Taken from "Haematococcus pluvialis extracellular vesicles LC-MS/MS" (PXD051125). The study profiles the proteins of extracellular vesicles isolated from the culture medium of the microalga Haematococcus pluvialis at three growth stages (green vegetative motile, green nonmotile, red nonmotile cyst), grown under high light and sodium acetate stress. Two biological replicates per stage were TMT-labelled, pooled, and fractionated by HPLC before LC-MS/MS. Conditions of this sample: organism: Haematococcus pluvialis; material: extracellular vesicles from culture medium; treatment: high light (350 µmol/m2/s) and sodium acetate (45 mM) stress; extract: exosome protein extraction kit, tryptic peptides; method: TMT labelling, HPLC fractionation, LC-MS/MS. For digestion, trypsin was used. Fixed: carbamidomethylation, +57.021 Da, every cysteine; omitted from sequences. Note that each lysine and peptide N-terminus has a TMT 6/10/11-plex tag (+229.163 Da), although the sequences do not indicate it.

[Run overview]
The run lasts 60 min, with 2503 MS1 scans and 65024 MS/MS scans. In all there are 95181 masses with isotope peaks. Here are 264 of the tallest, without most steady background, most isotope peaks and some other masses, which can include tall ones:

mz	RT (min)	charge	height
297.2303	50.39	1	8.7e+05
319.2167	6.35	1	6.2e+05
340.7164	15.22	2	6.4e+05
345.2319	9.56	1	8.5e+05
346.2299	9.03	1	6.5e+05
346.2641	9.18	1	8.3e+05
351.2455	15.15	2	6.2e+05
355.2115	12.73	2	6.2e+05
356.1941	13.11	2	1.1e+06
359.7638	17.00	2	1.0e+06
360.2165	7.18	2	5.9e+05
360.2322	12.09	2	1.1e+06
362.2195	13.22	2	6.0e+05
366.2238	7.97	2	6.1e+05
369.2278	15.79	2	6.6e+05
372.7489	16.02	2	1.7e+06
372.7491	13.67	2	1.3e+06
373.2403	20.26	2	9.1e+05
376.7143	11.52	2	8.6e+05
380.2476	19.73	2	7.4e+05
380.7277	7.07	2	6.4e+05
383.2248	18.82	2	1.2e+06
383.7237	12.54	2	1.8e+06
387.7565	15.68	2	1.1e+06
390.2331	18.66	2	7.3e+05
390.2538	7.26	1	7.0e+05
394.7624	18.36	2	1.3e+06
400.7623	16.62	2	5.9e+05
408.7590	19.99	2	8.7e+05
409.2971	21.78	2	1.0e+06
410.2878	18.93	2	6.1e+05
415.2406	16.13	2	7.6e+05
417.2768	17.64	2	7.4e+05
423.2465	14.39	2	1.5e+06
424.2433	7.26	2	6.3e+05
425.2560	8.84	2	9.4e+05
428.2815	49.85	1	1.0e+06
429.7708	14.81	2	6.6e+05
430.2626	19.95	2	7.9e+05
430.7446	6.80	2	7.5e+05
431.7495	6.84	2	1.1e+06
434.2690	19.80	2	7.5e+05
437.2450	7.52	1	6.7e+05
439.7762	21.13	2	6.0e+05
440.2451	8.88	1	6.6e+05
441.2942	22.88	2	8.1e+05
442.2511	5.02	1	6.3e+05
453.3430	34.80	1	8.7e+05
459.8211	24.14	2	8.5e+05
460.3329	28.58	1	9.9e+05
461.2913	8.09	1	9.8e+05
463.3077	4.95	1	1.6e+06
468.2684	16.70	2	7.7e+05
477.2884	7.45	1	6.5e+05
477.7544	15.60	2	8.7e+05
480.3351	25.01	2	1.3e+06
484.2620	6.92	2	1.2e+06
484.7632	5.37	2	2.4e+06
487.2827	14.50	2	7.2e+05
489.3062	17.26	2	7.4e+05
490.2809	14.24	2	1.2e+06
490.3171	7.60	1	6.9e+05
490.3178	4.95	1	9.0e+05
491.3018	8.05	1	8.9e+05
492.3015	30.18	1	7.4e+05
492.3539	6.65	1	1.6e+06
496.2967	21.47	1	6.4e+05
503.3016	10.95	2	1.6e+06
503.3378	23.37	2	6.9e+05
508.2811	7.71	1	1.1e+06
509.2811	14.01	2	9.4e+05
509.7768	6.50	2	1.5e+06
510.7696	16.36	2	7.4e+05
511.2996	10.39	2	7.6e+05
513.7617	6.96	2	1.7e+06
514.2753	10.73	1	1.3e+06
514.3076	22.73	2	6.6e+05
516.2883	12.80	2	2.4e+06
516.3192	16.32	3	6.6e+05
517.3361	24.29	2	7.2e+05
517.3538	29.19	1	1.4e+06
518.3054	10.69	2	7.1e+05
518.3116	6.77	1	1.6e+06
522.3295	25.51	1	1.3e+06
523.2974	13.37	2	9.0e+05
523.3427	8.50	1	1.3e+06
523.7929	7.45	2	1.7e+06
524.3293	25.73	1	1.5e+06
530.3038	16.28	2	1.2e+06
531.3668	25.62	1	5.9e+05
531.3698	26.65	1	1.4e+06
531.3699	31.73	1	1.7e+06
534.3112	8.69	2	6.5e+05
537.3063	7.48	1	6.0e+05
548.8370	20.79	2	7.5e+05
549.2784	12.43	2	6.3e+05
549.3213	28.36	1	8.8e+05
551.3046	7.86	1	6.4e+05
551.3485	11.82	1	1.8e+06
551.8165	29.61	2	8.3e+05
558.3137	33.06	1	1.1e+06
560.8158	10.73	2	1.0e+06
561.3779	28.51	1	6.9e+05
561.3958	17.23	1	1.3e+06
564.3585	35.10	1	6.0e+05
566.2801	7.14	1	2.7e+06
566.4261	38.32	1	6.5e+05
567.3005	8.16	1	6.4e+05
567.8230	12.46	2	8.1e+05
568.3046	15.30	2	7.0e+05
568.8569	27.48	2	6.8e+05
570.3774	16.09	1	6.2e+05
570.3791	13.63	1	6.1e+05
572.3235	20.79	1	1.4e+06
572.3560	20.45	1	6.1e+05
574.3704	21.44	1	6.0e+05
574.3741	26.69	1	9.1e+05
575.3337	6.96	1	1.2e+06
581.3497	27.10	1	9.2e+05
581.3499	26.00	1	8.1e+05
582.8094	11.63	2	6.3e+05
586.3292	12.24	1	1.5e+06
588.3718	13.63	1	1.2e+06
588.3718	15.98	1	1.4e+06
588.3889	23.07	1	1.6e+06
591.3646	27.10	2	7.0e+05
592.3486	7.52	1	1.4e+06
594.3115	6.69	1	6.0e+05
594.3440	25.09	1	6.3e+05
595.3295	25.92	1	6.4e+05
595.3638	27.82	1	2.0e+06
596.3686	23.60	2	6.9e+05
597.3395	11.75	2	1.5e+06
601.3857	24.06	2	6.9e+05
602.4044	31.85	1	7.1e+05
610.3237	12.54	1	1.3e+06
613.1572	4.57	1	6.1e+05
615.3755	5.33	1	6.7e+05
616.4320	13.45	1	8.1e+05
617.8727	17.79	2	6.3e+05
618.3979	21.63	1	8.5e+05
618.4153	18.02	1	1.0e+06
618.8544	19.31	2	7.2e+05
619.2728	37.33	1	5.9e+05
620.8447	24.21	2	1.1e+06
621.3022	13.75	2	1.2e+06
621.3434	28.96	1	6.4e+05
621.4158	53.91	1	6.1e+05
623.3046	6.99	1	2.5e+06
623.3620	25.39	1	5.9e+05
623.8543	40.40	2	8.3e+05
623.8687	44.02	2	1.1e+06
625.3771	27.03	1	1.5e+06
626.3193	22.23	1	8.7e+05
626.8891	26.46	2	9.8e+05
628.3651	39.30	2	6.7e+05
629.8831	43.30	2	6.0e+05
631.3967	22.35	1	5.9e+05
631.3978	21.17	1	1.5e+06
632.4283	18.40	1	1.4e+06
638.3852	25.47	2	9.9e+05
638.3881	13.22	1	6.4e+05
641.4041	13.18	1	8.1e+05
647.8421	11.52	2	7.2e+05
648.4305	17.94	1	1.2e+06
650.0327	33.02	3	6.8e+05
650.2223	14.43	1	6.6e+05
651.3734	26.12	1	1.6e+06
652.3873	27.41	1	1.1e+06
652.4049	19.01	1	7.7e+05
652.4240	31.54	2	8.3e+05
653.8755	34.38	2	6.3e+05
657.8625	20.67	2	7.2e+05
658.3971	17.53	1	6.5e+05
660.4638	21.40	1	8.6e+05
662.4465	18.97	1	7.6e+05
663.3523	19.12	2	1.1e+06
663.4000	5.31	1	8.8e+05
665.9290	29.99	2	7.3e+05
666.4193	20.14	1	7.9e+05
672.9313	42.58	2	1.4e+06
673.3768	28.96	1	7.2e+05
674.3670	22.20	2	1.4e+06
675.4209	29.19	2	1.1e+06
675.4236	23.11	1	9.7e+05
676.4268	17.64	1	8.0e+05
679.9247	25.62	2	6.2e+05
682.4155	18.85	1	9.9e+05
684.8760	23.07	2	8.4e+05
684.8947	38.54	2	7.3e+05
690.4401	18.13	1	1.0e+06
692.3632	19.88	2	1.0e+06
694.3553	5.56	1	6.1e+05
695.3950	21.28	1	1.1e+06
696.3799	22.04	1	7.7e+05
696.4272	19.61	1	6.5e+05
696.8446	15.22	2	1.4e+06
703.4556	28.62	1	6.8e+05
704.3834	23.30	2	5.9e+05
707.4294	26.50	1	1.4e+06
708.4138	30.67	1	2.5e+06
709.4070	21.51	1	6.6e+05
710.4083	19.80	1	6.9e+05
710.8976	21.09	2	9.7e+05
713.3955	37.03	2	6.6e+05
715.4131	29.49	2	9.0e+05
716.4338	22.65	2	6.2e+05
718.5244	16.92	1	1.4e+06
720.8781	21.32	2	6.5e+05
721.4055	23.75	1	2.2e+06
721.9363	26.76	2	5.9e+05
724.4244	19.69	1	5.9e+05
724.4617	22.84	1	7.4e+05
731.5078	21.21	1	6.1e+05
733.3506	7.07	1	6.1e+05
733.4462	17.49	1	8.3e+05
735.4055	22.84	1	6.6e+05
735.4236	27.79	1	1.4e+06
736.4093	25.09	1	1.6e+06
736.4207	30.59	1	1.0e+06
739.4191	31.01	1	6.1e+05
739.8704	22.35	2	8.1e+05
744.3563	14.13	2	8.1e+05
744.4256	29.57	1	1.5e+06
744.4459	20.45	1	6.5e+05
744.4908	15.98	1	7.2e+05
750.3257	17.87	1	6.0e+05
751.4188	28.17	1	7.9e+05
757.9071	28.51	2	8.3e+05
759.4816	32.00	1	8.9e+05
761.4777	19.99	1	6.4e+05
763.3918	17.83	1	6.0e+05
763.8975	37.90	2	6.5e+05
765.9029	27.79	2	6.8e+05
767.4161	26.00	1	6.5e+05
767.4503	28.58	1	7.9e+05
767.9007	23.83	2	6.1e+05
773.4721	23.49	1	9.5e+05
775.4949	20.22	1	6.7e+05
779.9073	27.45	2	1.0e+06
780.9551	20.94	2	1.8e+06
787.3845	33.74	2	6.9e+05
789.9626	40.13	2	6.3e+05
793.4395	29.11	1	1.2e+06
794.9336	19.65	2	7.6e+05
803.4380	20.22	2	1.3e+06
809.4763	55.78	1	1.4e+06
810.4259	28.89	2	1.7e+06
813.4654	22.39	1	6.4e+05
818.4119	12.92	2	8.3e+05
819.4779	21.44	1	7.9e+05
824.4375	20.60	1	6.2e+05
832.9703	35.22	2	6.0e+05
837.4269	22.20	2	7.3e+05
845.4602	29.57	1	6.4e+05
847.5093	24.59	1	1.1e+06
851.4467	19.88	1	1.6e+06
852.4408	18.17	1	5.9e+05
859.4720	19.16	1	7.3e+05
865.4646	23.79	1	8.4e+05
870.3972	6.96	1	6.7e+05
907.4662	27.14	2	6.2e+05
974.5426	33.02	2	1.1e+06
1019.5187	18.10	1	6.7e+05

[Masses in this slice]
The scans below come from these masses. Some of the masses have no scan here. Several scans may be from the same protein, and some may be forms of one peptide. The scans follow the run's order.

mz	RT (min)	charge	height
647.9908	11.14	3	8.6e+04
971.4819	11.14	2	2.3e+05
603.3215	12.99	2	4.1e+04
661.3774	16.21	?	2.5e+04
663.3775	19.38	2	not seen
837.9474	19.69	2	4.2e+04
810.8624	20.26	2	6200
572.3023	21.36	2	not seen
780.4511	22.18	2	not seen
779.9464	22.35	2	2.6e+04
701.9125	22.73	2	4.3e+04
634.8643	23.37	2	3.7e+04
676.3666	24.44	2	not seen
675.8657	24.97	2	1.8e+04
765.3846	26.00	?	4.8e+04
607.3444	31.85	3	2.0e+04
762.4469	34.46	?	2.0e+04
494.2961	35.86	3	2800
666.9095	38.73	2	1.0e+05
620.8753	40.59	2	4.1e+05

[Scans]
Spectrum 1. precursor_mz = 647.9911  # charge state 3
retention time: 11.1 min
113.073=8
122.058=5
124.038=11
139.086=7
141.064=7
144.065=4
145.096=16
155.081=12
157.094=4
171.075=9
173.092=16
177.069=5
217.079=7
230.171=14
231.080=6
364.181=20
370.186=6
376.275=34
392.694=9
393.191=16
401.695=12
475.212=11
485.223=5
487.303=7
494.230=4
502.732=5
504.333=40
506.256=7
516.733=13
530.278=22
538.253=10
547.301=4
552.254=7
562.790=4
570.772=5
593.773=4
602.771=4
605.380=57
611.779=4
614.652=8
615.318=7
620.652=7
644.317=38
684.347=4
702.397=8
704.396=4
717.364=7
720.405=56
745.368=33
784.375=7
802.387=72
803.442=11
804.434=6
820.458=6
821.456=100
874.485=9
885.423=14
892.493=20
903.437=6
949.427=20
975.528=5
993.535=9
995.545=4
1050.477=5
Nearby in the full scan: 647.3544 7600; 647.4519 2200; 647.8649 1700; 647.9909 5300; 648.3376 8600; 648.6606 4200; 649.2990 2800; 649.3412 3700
Putative peptide: QGDNTGM(+15.99)TATDTQK, 99%
Source protein: Uricase (HaLaN_03488, A0A699YNZ5, Haematococcus lacustris)
Ion assignments: 145.096 TA-CO internal | 155.081 TA-H2O internal | 173.092 TA internal | 230.171 cleaved tag | 376.275 y1 | 487.303 y2-NH3 | 504.333 y2 | 530.278 b3 | 605.380 y3 | 644.317 b4 | 702.397 y4-H2O | 720.405 y4 | 745.368 b5 | 784.375 b6-H2O | 802.387 b6 | 803.442 y5-H2O | 804.434 y5-NH3 | 821.456 y5 | 874.485 y6-H2O | 885.423 b7-CH4SO | 892.493 y6 | 949.427 b7 | 975.528 y7-H2O | 993.535 y7 | 1050.477 b8

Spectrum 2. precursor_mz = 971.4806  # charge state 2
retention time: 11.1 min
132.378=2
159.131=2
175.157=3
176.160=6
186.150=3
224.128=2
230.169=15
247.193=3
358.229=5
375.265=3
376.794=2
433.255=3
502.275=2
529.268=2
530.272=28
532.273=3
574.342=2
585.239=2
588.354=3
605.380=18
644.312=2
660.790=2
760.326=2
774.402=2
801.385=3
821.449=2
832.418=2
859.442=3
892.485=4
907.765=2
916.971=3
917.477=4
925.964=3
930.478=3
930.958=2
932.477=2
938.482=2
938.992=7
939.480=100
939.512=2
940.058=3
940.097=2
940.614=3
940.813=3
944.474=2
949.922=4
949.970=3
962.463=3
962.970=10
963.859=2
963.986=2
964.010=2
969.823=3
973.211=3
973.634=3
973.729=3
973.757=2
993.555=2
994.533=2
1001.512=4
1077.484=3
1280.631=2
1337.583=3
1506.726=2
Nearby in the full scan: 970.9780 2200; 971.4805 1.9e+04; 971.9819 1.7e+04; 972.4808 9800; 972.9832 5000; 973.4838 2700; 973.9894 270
The same neutral mass as scan 1, at another charge and at about the same time. Shared peaks include scan 1's b3, b4, y3, y5, y6 and y7.
Putative peptide: QGDNTGM(+15.99)TATDTQK, 99%
Source protein: Uricase (HaLaN_03488, A0A699YNZ5, Haematococcus lacustris)
Ion assignments: 230.169 cleaved tag | 358.229 b1 | 502.275 a3 | 530.272 b3 | 588.354 y3-NH3 | 605.380 y3 | 644.312 b4 | 821.449 y5 | 892.485 y6 | 939.480 parent-CH4SO++ | 962.463 parent-H2O++ | 962.970 parent-NH3++ | 993.555 y7 | 1280.631 y10-H2O | 1337.583 b11

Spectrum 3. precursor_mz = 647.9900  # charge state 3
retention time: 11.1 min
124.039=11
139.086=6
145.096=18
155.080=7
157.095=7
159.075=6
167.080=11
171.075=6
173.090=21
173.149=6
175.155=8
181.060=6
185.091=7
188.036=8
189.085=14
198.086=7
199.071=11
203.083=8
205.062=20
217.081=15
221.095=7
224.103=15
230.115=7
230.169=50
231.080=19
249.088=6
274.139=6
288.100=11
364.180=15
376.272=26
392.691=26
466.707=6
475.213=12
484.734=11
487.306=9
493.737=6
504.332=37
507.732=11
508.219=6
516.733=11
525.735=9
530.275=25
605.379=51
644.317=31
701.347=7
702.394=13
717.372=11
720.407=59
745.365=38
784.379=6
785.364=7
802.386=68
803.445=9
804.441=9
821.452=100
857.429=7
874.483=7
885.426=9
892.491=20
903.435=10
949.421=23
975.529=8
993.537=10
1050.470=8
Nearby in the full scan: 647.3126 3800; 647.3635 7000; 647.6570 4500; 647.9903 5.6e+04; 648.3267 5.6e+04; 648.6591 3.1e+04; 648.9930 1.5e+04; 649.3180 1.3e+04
Same neutral mass as scan 2, in a different charge state and at about the same time. The peaks in common include that scan's b3, b4, y3, y5, y6 and y7.
Putative peptide: QGDNTGM(+15.99)TATDTQK, 99%
Source protein: Uricase (HaLaN_03488, A0A699YNZ5, Haematococcus lacustris)
Ion assignments: 145.096 TA-CO internal | 155.080 TA-H2O internal | 159.075 TG internal | 173.090 TA internal | 189.085 TD-CO internal | 199.071 TD-H2O internal | 205.062 GM(+15.99) internal | 217.081 TD internal | 221.095 M(+15.99)T-CO internal | 230.115 TQ internal | 230.169 cleaved tag | 231.080 M(+15.99)T-H2O internal | 249.088 M(+15.99)T internal | 274.139 TAT internal | 376.272 y1 | 487.306 y2-NH3 | 504.332 y2 | 530.275 b3 | 605.379 y3 | 644.317 b4 | 702.394 y4-H2O | 717.372 a5 | 720.407 y4 | 745.365 b5 | 784.379 b6-H2O | 785.364 b6-NH3 | 802.386 b6 | 803.445 y5-H2O | 821.452 y5 | 874.483 y6-H2O | 885.426 b7-CH4SO | 892.491 y6 | 949.421 b7 | 975.529 y7-H2O | 993.537 y7 | 1050.470 b8

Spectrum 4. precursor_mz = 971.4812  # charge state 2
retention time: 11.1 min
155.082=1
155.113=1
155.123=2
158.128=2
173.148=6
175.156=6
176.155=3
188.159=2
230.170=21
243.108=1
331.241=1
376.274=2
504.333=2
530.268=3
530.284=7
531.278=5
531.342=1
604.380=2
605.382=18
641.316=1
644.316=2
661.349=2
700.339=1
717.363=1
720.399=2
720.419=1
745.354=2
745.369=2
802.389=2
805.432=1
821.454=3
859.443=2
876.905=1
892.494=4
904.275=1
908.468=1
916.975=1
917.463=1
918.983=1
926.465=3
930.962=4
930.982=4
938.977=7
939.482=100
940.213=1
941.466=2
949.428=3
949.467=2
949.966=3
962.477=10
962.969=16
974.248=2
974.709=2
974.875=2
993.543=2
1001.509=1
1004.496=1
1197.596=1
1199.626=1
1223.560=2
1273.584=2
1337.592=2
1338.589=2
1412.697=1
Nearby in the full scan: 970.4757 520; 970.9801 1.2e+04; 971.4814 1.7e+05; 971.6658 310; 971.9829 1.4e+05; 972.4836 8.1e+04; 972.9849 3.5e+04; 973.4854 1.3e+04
Same neutral mass as scan 3, in a different charge state and at about the same time. Recurring here: that scan's b7, y1, y2, y3, y4, y5, y6 and y7.
Putative peptide: QGDNTGM(+15.99)TATDTQK, 99%
Source protein: Uricase (HaLaN_03488, A0A699YNZ5, Haematococcus lacustris)
Ion assignments: 230.170 cleaved tag | 376.274 y1 | 504.333 y2 | 530.284 b3 | 605.382 y3 | 641.316 y10-NH3++ | 644.316 b4 | 720.399 y4 | 745.369 b5 | 802.389 b6 | 821.454 y5 | 892.494 y6 | 939.482 parent-CH4SO++ | 949.428 b7 | 962.477 parent-H2O++ | 962.969 parent-NH3++ | 993.543 y7 | 1197.596 y9 | 1273.584 b11-CH4SO | 1337.592 b11 | 1338.589 b11 M+1 | 1412.697 y11

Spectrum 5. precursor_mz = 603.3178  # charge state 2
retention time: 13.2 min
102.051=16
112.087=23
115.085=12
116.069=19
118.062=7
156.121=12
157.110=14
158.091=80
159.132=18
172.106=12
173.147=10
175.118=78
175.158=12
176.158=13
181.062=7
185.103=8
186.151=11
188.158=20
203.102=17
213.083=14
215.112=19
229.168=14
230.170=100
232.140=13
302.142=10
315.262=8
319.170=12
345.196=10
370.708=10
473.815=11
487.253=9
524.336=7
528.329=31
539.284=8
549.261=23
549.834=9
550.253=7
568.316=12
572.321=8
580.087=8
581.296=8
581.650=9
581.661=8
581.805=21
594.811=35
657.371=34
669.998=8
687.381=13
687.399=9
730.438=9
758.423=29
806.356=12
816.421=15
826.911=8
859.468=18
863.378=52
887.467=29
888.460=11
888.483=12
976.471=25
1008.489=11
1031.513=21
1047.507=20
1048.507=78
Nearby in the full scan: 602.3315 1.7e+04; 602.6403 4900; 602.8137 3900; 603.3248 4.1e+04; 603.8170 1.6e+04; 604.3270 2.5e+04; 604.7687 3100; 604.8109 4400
Putative peptide: IGGAETESGR, 99%
Source protein: UDP-glucose 6-dehydrogenase (HaLaN_30582, A0A6A0AGU9, Haematococcus lacustris)
Ion assignments: 112.087 imm. R-NH3 | 158.091 y1-NH3 | 175.118 y1 | 215.112 y2-NH3 | 230.170 cleaved tag | 232.140 y2 | 302.142 y3-NH3 | 315.262 a1 | 319.170 y3 | 528.329 b4 | 549.261 y5 | 594.811 parent-NH3++ | 657.371 b5 | 758.423 b6 | 806.356 y8 | 859.468 a7 | 863.378 y9 | 887.467 b7 | 1031.513 b9

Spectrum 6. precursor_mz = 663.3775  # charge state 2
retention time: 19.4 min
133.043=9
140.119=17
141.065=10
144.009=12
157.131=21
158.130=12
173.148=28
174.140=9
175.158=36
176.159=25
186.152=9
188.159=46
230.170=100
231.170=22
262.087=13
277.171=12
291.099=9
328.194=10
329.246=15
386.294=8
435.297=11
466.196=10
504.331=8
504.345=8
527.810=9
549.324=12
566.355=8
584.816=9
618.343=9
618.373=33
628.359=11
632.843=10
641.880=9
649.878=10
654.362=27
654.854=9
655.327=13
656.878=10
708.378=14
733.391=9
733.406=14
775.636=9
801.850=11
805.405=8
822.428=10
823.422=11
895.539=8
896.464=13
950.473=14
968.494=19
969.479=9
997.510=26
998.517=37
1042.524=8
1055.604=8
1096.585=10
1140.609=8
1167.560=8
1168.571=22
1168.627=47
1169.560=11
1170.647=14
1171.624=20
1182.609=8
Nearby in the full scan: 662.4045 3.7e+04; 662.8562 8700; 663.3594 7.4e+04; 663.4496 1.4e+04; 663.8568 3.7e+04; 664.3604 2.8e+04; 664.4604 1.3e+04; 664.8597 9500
Putative peptide: VTYDNAGK, 99%
Source protein: Uricase (HaLaN_03488, A0A699YNZ5, Haematococcus lacustris)
Ion assignments: 230.170 cleaved tag | 504.331 y3 | 618.373 y4 | 654.362 parent-H2O++ | 654.854 parent-NH3++ | 708.378 b4 | 733.406 y5 | 822.428 b5 | 896.464 y6 | 950.473 b7 | 997.510 y7

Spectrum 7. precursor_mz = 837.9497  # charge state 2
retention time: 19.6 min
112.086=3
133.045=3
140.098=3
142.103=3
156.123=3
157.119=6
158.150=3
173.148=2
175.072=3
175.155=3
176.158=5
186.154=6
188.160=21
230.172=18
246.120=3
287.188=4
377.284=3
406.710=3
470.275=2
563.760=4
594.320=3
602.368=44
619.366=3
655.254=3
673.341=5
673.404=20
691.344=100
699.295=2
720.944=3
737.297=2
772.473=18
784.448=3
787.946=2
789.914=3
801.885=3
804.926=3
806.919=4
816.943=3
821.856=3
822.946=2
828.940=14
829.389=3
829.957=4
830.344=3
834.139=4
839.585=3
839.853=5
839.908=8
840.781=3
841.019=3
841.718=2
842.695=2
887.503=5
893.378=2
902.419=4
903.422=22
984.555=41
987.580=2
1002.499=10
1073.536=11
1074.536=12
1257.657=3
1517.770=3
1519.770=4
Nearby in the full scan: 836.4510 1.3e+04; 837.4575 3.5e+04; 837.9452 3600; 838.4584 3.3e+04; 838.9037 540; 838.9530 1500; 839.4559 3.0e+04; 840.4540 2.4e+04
Putative peptide: TSASDPDVAPEK, 99%
Source protein: MIR domain-containing protein (HaLaN_04602, A0A699YNW4, Haematococcus lacustris)
Ion assignments: 230.172 cleaved tag | 602.368 y3 | 673.341 b5-H2O | 673.404 y4 | 691.344 b5 | 772.473 y5 | 828.940 parent-H2O++ | 887.503 y6 | 903.422 b7 | 984.555 y7 | 1002.499 b8 | 1073.536 b9 | 1074.536 b9 M+1 | 1257.657 y10

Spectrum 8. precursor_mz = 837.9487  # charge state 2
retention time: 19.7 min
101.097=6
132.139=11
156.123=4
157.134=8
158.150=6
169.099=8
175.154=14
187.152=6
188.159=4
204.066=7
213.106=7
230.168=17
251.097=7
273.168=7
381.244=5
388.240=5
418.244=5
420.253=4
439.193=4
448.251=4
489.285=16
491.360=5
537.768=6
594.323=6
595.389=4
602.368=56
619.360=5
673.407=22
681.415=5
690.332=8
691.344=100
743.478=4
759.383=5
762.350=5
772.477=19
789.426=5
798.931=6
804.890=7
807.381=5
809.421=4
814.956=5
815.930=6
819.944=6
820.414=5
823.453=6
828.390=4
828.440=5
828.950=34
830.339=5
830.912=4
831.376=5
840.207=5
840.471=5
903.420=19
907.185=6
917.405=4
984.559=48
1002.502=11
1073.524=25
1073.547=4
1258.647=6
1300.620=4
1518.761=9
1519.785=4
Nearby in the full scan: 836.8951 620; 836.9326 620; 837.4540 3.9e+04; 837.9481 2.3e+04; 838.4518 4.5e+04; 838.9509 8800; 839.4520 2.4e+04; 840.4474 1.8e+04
Same precursor as scan 7 and at about the same time. Shared peaks include that scan's b5, b7, b8, b9, y3, y4, y5 and y7.
Putative peptide: TSASDPDVAPEK, 99%
Source protein: MIR domain-containing protein (HaLaN_04602, A0A699YNW4, Haematococcus lacustris)
Ion assignments: 230.168 cleaved tag | 418.244 b2 | 489.285 b3 | 602.368 y3 | 673.407 y4 | 691.344 b5 | 772.477 y5 | 828.950 parent-H2O++ | 903.420 b7 | 984.559 y7 | 1002.502 b8 | 1073.524 b9

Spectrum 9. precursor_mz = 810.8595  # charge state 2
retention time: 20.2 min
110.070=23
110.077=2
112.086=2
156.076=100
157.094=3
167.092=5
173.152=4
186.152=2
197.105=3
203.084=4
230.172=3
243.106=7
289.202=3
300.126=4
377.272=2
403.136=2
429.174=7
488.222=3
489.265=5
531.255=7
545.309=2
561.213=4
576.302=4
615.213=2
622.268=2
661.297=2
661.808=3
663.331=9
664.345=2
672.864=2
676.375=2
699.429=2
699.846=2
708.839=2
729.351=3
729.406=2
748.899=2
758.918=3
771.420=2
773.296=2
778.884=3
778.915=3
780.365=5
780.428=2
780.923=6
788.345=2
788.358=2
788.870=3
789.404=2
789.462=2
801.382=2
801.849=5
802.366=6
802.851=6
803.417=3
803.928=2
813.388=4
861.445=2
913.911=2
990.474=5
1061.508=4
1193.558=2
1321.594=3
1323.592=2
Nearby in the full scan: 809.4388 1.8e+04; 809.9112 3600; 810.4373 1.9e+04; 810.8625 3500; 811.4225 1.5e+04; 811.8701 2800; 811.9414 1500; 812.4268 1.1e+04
Putative peptide: VCSSPTEAMEGSH, 99%
Source protein: UDP-glucose 6-dehydrogenase (HaLaN_30582, A0A6A0AGU9, Haematococcus lacustris)
Ion assignments: 110.070 imm. H | 156.076 y1 | 203.084 AM internal | 243.106 y2 | 300.126 y3 | 429.174 y4 | 489.265 b2 | 576.302 b3 | 663.331 b4 | 801.849 parent-H2O++ | 802.366 parent-NH3++ | 861.445 b6 | 990.474 b7 | 1061.508 b8 | 1321.594 b10

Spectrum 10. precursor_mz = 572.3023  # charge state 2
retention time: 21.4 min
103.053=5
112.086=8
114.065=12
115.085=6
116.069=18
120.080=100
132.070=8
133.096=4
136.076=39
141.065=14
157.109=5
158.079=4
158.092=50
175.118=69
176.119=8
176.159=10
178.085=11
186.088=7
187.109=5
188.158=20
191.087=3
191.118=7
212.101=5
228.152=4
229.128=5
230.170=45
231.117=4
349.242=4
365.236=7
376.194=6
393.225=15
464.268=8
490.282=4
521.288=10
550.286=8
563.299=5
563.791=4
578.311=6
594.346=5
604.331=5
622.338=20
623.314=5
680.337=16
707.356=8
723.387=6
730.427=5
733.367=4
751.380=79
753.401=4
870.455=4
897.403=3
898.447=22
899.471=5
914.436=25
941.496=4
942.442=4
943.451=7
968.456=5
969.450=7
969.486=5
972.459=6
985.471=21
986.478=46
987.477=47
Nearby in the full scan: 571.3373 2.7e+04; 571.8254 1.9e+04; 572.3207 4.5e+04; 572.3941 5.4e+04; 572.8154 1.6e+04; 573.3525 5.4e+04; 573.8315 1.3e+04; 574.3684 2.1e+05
Putative peptide: YAGTEFAR, 99%
Source protein: PII signaling protein (GLB1, A0A1C9HJ08, Haematococcus lacustris)
Ion assignments: 112.086 imm. R-NH3 | 120.080 imm. F | 136.076 imm. Y | 157.109 y1-H2O | 158.092 y1-NH3 | 175.118 y1 | 229.128 y2-NH3 | 230.170 cleaved tag | 365.236 a1 | 376.194 y7++ | 393.225 y3 | 464.268 b2 | 521.288 b3 | 563.299 parent-H2O++ | 563.791 parent-NH3++ | 594.346 a4 | 604.331 b4-H2O | 622.338 b4 | 623.314 y5 | 680.337 y6 | 723.387 a5 | 733.367 b5-H2O | 751.380 b5 | 870.455 a6 | 898.447 b6 | 941.496 a7 | 969.486 b7

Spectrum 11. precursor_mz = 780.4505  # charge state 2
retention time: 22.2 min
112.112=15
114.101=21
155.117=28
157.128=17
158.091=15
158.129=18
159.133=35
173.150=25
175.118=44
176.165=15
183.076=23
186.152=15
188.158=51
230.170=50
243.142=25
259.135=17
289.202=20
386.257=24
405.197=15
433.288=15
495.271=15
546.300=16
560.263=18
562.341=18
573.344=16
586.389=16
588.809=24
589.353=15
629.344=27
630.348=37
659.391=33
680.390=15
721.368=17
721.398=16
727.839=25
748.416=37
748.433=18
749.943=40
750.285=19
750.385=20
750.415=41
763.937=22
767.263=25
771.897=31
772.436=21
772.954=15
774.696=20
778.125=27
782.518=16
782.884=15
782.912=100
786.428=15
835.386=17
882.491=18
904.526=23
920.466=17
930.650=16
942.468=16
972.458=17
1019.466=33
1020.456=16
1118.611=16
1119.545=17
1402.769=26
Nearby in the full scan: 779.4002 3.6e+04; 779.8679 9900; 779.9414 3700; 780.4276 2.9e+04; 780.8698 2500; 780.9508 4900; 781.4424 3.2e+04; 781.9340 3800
Putative peptide: GVAGDNIAGGAAK at M+1, 20%; else TNILTAAESALAR, 10%
The evidence is split between these peptides.
Source protein: Glyoxal oxidase N-terminal domain-containing protein (HaLaN_02855, A0A699YF54, Haematococcus lacustris), if the peptide is right
Ion assignments (first sequence): 230.170 cleaved tag | 386.257 b2 | 629.344 b5 | 630.348 b5 M+1

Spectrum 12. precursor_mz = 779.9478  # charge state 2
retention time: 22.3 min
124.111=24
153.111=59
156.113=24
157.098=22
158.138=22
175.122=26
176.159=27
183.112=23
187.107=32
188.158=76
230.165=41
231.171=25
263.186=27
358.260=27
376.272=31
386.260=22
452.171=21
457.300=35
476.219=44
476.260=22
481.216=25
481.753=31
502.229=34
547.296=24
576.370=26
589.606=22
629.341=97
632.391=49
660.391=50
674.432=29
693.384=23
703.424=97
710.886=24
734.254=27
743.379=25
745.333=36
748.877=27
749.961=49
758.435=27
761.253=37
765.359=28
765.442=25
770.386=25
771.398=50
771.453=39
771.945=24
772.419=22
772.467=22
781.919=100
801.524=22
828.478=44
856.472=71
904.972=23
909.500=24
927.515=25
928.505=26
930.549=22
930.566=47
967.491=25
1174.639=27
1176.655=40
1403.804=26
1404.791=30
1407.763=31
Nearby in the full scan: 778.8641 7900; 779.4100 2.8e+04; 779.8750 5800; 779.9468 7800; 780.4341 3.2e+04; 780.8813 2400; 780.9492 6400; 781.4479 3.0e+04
Putative peptide: GVAGDNIAGGAAK, 99%
Source protein: Glyoxal oxidase N-terminal domain-containing protein (HaLaN_02855, A0A699YF54, Haematococcus lacustris)
Ion assignments: 358.260 a2 | 376.272 y1 | 386.260 b2 | 457.300 b3 | 629.341 b5 | 632.391 y5 | 703.424 y6 | 743.379 b6 | 771.453 parent-NH3++ | 828.478 a7 | 856.472 b7 | 909.500 b8-H2O | 927.515 b8 | 930.549 y8 | 967.491 b9-NH3

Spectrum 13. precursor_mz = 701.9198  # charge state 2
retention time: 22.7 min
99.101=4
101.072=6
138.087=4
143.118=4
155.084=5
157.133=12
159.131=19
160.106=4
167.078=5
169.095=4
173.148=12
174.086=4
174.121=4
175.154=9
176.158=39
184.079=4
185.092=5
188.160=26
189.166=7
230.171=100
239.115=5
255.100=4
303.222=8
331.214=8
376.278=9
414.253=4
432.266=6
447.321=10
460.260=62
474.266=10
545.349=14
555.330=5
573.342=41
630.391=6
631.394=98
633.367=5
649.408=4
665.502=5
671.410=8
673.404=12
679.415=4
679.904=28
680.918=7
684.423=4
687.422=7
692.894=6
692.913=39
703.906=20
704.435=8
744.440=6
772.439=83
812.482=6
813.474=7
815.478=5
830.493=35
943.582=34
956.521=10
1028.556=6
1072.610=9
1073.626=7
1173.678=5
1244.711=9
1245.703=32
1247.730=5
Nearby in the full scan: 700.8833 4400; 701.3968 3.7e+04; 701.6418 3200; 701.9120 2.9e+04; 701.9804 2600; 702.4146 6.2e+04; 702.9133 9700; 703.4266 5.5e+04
Putative peptide: TELQAPSAK, 99%
Source protein: OBG-type G domain-containing protein (HaLaN_02109, A0A699YK98, Haematococcus lacustris)
Ion assignments: 101.072 imm. Q | 169.095 AP internal | 185.092 PS internal | 230.171 cleaved tag | 303.222 a1 | 331.214 b1 | 376.278 y1 | 432.266 a2 | 447.321 y2 | 460.260 b2 | 545.349 a3 | 555.330 b3-H2O | 573.342 b3 | 631.394 y4 | 684.423 y5-H2O | 692.913 parent-H2O++ | 744.440 a5 | 772.439 b5 | 812.482 y6-H2O | 813.474 y6-NH3 | 830.493 y6 | 943.582 y7 | 956.521 b7 | 1072.610 y8

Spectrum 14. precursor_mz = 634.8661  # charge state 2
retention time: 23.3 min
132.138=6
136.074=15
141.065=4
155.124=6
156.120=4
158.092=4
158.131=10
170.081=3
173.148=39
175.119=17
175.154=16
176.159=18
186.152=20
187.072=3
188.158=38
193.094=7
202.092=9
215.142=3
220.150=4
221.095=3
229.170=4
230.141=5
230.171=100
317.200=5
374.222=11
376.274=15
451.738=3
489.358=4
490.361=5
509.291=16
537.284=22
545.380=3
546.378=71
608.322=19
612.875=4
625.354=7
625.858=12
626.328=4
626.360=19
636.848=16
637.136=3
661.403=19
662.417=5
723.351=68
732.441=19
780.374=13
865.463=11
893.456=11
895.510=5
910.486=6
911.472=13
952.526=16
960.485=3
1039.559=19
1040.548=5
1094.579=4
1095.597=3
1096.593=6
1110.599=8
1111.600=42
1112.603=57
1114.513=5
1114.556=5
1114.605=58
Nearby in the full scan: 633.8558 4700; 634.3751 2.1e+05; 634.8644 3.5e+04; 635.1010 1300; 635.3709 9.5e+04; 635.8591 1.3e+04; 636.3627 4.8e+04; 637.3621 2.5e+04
Putative peptide: SGYADGLK, 99%
Source protein: Glyoxal oxidase N-terminal domain-containing protein (HaLaN_02855, A0A699YF54, Haematococcus lacustris)
Ion assignments: 136.074 imm. Y | 230.171 cleaved tag | 317.200 b1 | 374.222 b2 | 376.274 y1 | 489.358 y2 | 509.291 a3 | 537.284 b3 | 546.378 y3 | 608.322 b4 | 625.858 parent-H2O++ | 626.360 parent-H2O++ M+1 | 661.403 y4 | 723.351 b5 | 732.441 y5 | 780.374 b6 | 865.463 a7 | 893.456 b7 | 895.510 y6 | 952.526 y7

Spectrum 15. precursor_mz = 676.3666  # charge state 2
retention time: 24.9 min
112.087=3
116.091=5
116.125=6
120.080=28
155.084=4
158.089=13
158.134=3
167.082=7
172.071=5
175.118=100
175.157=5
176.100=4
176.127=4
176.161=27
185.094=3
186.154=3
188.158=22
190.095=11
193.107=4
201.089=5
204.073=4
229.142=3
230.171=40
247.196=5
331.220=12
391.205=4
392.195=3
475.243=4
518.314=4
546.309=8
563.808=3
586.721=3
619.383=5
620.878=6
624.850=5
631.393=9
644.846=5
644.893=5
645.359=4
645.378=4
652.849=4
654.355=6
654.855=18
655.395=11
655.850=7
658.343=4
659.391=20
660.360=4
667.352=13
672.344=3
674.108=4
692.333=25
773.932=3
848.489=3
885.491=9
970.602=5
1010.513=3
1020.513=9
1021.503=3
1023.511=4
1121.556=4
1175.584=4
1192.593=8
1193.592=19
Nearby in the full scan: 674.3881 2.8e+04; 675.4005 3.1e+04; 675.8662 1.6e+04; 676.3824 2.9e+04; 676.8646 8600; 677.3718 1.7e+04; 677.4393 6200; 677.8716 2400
Putative peptide: TTNLPEGSFR at M+1, 95%
Source protein: Brr2 N-terminal helicase PWI domain-containing protein (HaLaN_20249, A0A699ZJ09, Haematococcus lacustris)
Ion assignments: 112.087 imm. R-NH3 | 120.080 imm. F | 158.089 y1-NH3 | 175.118 y1 | 230.171 cleaved tag | 331.220 b1 | 391.205 y3-H2O | 392.195 y3-NH3 | 518.314 a3 | 546.309 b3 | 631.393 a4 | 659.391 b4 | 667.352 parent-NH3++ | 692.333 y6 | 885.491 b6 | 1020.513 y9

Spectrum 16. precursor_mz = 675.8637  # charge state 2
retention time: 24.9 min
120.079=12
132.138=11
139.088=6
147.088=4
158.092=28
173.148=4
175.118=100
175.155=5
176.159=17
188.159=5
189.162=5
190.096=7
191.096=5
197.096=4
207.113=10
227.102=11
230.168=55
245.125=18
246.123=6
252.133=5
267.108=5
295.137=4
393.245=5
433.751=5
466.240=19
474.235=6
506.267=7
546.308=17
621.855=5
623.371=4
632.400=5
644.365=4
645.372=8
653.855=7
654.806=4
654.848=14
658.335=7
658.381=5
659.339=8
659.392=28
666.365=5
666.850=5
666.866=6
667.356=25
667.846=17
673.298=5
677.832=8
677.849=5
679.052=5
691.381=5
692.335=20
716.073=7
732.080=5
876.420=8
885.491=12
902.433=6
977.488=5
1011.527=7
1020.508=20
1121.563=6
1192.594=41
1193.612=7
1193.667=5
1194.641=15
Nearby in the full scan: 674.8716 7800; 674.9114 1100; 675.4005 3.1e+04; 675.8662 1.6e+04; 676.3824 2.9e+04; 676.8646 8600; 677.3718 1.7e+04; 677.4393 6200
Putative peptide: TTNLPEGSFR, 98%
Source protein: Brr2 N-terminal helicase PWI domain-containing protein (HaLaN_20249, A0A699ZJ09, Haematococcus lacustris)
Ion assignments: 120.079 imm. F | 158.092 y1-NH3 | 175.118 y1 | 227.102 PE internal | 230.168 cleaved tag | 466.240 y4 | 546.308 b3 | 659.392 b4 | 667.356 parent-NH3++ | 692.335 y6 | 885.491 b6 | 902.433 y8-NH3 | 1011.527 b8-H2O | 1020.508 y9

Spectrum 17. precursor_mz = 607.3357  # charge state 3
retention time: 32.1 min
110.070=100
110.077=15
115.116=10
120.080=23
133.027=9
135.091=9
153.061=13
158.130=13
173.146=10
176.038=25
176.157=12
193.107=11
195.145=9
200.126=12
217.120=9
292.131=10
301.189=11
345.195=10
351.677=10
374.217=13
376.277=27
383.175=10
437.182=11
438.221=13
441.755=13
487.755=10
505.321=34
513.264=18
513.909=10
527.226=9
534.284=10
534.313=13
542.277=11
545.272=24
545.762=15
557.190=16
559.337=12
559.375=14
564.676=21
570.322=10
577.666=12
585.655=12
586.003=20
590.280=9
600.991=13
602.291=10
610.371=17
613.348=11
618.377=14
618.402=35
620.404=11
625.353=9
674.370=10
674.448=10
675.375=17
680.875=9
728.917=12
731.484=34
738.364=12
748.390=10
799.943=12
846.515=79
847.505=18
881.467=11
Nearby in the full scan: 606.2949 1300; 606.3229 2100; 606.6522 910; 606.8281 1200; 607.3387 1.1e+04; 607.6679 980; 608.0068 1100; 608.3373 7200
Putative peptide: M(+15.99)LM(+15.99)THVDLIEK, 99%
Source protein: DNA-directed RNA polymerases I, II, and III subunit RPABC5 (HaLaN_05219, A0A699YIR5, Haematococcus lacustris)
Ion assignments: 110.070 imm. H | 301.189 y3-NH3++ | 376.277 y1 | 438.221 b5++ | 487.755 b6++ | 505.321 y2 | 545.272 b7++ | 618.402 y3 | 731.484 y4 | 738.364 b4 | 846.515 y5

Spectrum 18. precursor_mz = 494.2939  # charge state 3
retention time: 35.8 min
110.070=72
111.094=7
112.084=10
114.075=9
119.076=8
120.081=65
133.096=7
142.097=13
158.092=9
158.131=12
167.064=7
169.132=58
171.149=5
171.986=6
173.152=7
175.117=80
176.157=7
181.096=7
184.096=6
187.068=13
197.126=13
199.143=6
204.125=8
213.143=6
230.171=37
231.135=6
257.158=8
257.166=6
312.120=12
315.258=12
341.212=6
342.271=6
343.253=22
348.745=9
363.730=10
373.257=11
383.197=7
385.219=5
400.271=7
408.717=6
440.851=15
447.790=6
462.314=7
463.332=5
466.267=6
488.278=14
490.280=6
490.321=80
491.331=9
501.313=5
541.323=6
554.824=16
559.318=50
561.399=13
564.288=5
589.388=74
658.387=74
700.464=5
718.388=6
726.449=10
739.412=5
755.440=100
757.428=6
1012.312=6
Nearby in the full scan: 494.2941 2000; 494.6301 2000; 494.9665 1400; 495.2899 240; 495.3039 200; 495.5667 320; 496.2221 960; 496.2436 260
Putative peptide: IFVHPVADVVR, 90%
Source protein: PII signaling protein (GLB1, A0A1C9HJ08, Haematococcus lacustris)
Ion assignments: 110.070 imm. H | 120.081 imm. F | 158.092 y1-NH3 | 171.149 VV-CO internal | 175.117 y1 | 199.143 VV internal | 230.171 cleaved tag | 257.158 y2-NH3 | 315.258 a1 | 343.253 b1 | 363.730 b4++ | 373.257 y3 | 488.278 y4 | 490.321 b2 | 554.824 b8++ | 559.318 y5 | 561.399 a3 | 589.388 b3 | 658.387 y6 | 726.449 b4 | 755.440 y7

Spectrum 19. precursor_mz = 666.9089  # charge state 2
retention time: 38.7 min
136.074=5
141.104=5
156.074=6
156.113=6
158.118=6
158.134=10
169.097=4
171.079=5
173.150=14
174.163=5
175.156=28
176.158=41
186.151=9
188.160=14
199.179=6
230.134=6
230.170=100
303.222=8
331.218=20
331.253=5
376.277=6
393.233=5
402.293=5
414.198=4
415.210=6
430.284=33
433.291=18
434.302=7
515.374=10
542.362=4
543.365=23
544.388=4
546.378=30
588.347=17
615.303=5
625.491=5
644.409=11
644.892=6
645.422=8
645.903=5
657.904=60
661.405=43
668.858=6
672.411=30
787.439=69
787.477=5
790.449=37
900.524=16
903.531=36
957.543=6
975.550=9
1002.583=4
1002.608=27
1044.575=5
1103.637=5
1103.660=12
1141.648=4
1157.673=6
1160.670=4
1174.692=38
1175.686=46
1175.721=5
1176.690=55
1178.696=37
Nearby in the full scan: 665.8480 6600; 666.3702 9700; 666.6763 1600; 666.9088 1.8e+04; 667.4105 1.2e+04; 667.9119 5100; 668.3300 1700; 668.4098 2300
Putative peptide: TVLEDLGK, 99%
Source protein: Cell division control 48-like protein B (HaLaN_30849, A0A6A0AG91, Haematococcus lacustris)
Ion assignments: 230.170 cleaved tag | 303.222 a1 | 331.218 b1 | 376.277 y1 | 402.293 a2 | 430.284 b2 | 433.291 y2 | 515.374 a3 | 543.365 b3 | 546.378 y3 | 657.904 parent-H2O++ | 661.405 y4 | 672.411 b4 | 787.439 b5 | 790.449 y5 | 900.524 b6 | 903.531 y6 | 957.543 b7 | 1002.608 y7

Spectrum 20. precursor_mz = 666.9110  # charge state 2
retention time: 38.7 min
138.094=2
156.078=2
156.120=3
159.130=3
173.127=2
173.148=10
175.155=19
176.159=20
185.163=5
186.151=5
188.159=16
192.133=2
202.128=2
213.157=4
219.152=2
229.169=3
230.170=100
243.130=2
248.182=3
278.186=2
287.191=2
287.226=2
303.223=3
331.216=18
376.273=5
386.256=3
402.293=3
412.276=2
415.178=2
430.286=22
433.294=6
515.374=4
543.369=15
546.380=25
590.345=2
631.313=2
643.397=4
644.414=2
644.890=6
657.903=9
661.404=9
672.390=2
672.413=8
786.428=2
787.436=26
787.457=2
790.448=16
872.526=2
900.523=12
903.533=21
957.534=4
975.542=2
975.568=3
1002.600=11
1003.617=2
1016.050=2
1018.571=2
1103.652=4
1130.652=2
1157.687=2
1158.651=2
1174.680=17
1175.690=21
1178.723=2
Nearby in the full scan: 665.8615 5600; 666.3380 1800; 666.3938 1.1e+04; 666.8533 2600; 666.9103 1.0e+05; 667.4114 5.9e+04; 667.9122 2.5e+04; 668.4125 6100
The same precursor as scan 19 and at about the same time. Recurring here: scan 19's b7, y1, y2, y3, y4, y5, y6 and y7.
Putative peptide: TVLEDLGK, 99%
Source protein: Cell division control 48-like protein B (HaLaN_30849, A0A6A0AG91, Haematococcus lacustris)
Ion assignments: 230.170 cleaved tag | 303.223 a1 | 331.216 b1 | 376.273 y1 | 402.293 a2 | 412.276 b2-H2O | 415.178 EDLG internal | 430.286 b2 | 433.294 y2 | 515.374 a3 | 543.369 b3 | 546.380 y3 | 643.397 y4-H2O | 644.414 a4 | 657.903 parent-H2O++ | 661.404 y4 | 672.413 b4 | 787.436 b5 | 790.448 y5 | 872.526 a6 | 900.523 b6 | 903.533 y6 | 957.534 b7 | 1002.600 y7

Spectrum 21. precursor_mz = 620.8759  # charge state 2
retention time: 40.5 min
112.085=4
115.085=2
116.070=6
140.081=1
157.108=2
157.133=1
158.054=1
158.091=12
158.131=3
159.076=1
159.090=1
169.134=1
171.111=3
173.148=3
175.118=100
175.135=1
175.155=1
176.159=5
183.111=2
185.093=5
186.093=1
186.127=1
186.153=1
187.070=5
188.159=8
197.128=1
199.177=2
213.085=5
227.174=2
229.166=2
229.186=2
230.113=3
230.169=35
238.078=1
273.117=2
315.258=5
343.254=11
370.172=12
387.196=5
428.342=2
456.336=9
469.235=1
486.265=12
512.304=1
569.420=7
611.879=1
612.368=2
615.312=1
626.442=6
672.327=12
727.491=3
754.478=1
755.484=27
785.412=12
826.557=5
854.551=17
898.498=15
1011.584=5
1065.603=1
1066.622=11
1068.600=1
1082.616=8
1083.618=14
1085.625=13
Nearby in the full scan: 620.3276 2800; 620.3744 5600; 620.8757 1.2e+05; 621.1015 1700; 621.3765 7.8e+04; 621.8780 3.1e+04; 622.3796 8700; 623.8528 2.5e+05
Putative peptide: LLLGEVPDR, 99%
Source protein: PCI domain-containing protein (HaLaN_08319, A0A699YTN6, Haematococcus lacustris)
Ion assignments: 112.085 imm. R-NH3 | 157.108 y1-H2O | 158.091 y1-NH3 | 159.076 GE-CO internal | 169.134 VP-CO internal | 171.111 LG internal | 175.118 y1 | 185.093 PD-CO internal | 187.070 GE internal | 197.128 VP internal | 199.177 LL-CO internal | 213.085 PD internal | 227.174 LL internal | 230.169 cleaved tag | 273.117 y2-NH3 | 315.258 a1 | 343.254 b1 | 370.172 y3-NH3 | 387.196 y3 | 428.342 a2 | 456.336 b2 | 469.235 y4-NH3 | 486.265 y4 | 569.420 b3 | 612.368 parent-NH3++ | 615.312 y5 | 626.442 b4 | 672.327 y6 | 727.491 a5 | 755.484 b5 | 785.412 y7 | 826.557 a6 | 854.551 b6 | 898.498 y8 | 1066.622 b8

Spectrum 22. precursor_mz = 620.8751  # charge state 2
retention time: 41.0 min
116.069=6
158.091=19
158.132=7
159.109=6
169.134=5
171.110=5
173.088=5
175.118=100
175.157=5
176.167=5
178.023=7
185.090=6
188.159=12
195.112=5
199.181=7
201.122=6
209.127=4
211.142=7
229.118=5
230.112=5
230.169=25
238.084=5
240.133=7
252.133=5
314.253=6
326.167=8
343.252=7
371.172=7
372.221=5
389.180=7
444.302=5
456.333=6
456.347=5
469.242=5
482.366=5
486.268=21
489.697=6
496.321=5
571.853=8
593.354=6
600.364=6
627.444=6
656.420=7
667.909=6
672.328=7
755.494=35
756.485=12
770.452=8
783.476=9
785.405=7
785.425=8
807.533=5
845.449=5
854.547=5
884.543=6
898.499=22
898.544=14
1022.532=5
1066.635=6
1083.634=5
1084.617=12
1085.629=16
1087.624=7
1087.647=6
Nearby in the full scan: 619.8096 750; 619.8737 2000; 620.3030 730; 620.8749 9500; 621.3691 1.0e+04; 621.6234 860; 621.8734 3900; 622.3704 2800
Same precursor as scan 21. The peaks in common include scan 21's b5, b6, b8, y1, y4, y6, y7 and y8.
Putative peptide: LLLGEVPDR, 98%
Source protein: PCI domain-containing protein (HaLaN_08319, A0A699YTN6, Haematococcus lacustris)
Ion assignments: 158.091 y1-NH3 | 175.118 y1 | 230.169 cleaved tag | 343.252 b1 | 456.333 b2 | 469.242 y4-NH3 | 486.268 y4 | 672.328 y6 | 755.494 b5 | 785.425 y7 | 854.547 b6 | 898.499 y8 | 1066.635 b8

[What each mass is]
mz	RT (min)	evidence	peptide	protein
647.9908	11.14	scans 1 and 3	QGDNTGM(+15.99)TATDTQK	Uricase (A0A699YNZ5)
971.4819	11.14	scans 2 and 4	QGDNTGM(+15.99)TATDTQK	Uricase (A0A699YNZ5)
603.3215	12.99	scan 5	IGGAETESGR	UDP-glucose 6-dehydrogenase (A0A6A0AGU9)
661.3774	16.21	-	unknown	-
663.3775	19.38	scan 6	VTYDNAGK	Uricase (A0A699YNZ5)
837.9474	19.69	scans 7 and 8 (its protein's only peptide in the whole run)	TSASDPDVAPEK	MIR domain-containing protein (A0A699YNW4) (rests on one peptide)
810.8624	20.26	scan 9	VCSSPTEAMEGSH	UDP-glucose 6-dehydrogenase (A0A6A0AGU9)
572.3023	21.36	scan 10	YAGTEFAR	GLB1
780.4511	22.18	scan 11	GVAGDNIAGGAAK at M+1 (only a guess)	Glyoxal oxidase N-terminal domain-containing protein (A0A699YF54), if the peptide is right
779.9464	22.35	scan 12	GVAGDNIAGGAAK	Glyoxal oxidase N-terminal domain-containing protein (A0A699YF54)
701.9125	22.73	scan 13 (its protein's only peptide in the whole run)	TELQAPSAK	OBG-type G domain-containing protein (A0A699YK98) (rests on one peptide)
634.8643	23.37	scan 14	SGYADGLK	Glyoxal oxidase N-terminal domain-containing protein (A0A699YF54)
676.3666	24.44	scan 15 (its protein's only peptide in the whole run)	TTNLPEGSFR at M+1	Brr2 N-terminal helicase PWI domain-containing protein (A0A699ZJ09) (rests on one peptide)
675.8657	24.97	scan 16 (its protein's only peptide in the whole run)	TTNLPEGSFR	Brr2 N-terminal helicase PWI domain-containing protein (A0A699ZJ09) (rests on one peptide)
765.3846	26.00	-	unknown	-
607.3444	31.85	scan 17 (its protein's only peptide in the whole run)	M(+15.99)LM(+15.99)THVDLIEK	DNA-directed RNA polymerases I, II, and III subunit RPABC5 (A0A699YIR5) (rests on one peptide)
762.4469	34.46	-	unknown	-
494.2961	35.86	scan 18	IFVHPVADVVR	GLB1
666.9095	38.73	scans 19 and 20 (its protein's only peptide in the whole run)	TVLEDLGK	Cell division control 48-like protein B (A0A6A0AG91) (rests on one peptide)
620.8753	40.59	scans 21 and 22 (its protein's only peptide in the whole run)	LLLGEVPDR	PCI domain-containing protein (A0A699YTN6) (rests on one peptide)

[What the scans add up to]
- Scans 1, 2, 3, 4 and 6: 2 peptides of Uricase (HaLaN_03488, A0A699YNZ5, Haematococcus lacustris). These scans cover residues 48-61 and 133-140 of its 201 residues.
- Scans 5 and 9: 2 peptides of UDP-glucose 6-dehydrogenase (HaLaN_30582, A0A6A0AGU9, Haematococcus lacustris). These scans cover residues 184-193 and 409-421 of its 485 residues.
- Scans 10 and 18: 2 peptides of PII signaling protein (GLB1, A0A1C9HJ08, Haematococcus lacustris). These scans cover residues 119-126 and 165-175 of its 206 residues.
- Scans 12 and 14: 2 peptides of Glyoxal oxidase N-terminal domain-containing protein (HaLaN_02855, A0A699YF54, Haematococcus lacustris). These scans cover residues 246-253 and 715-727 of its 762 residues. Scan 11 may belong here too.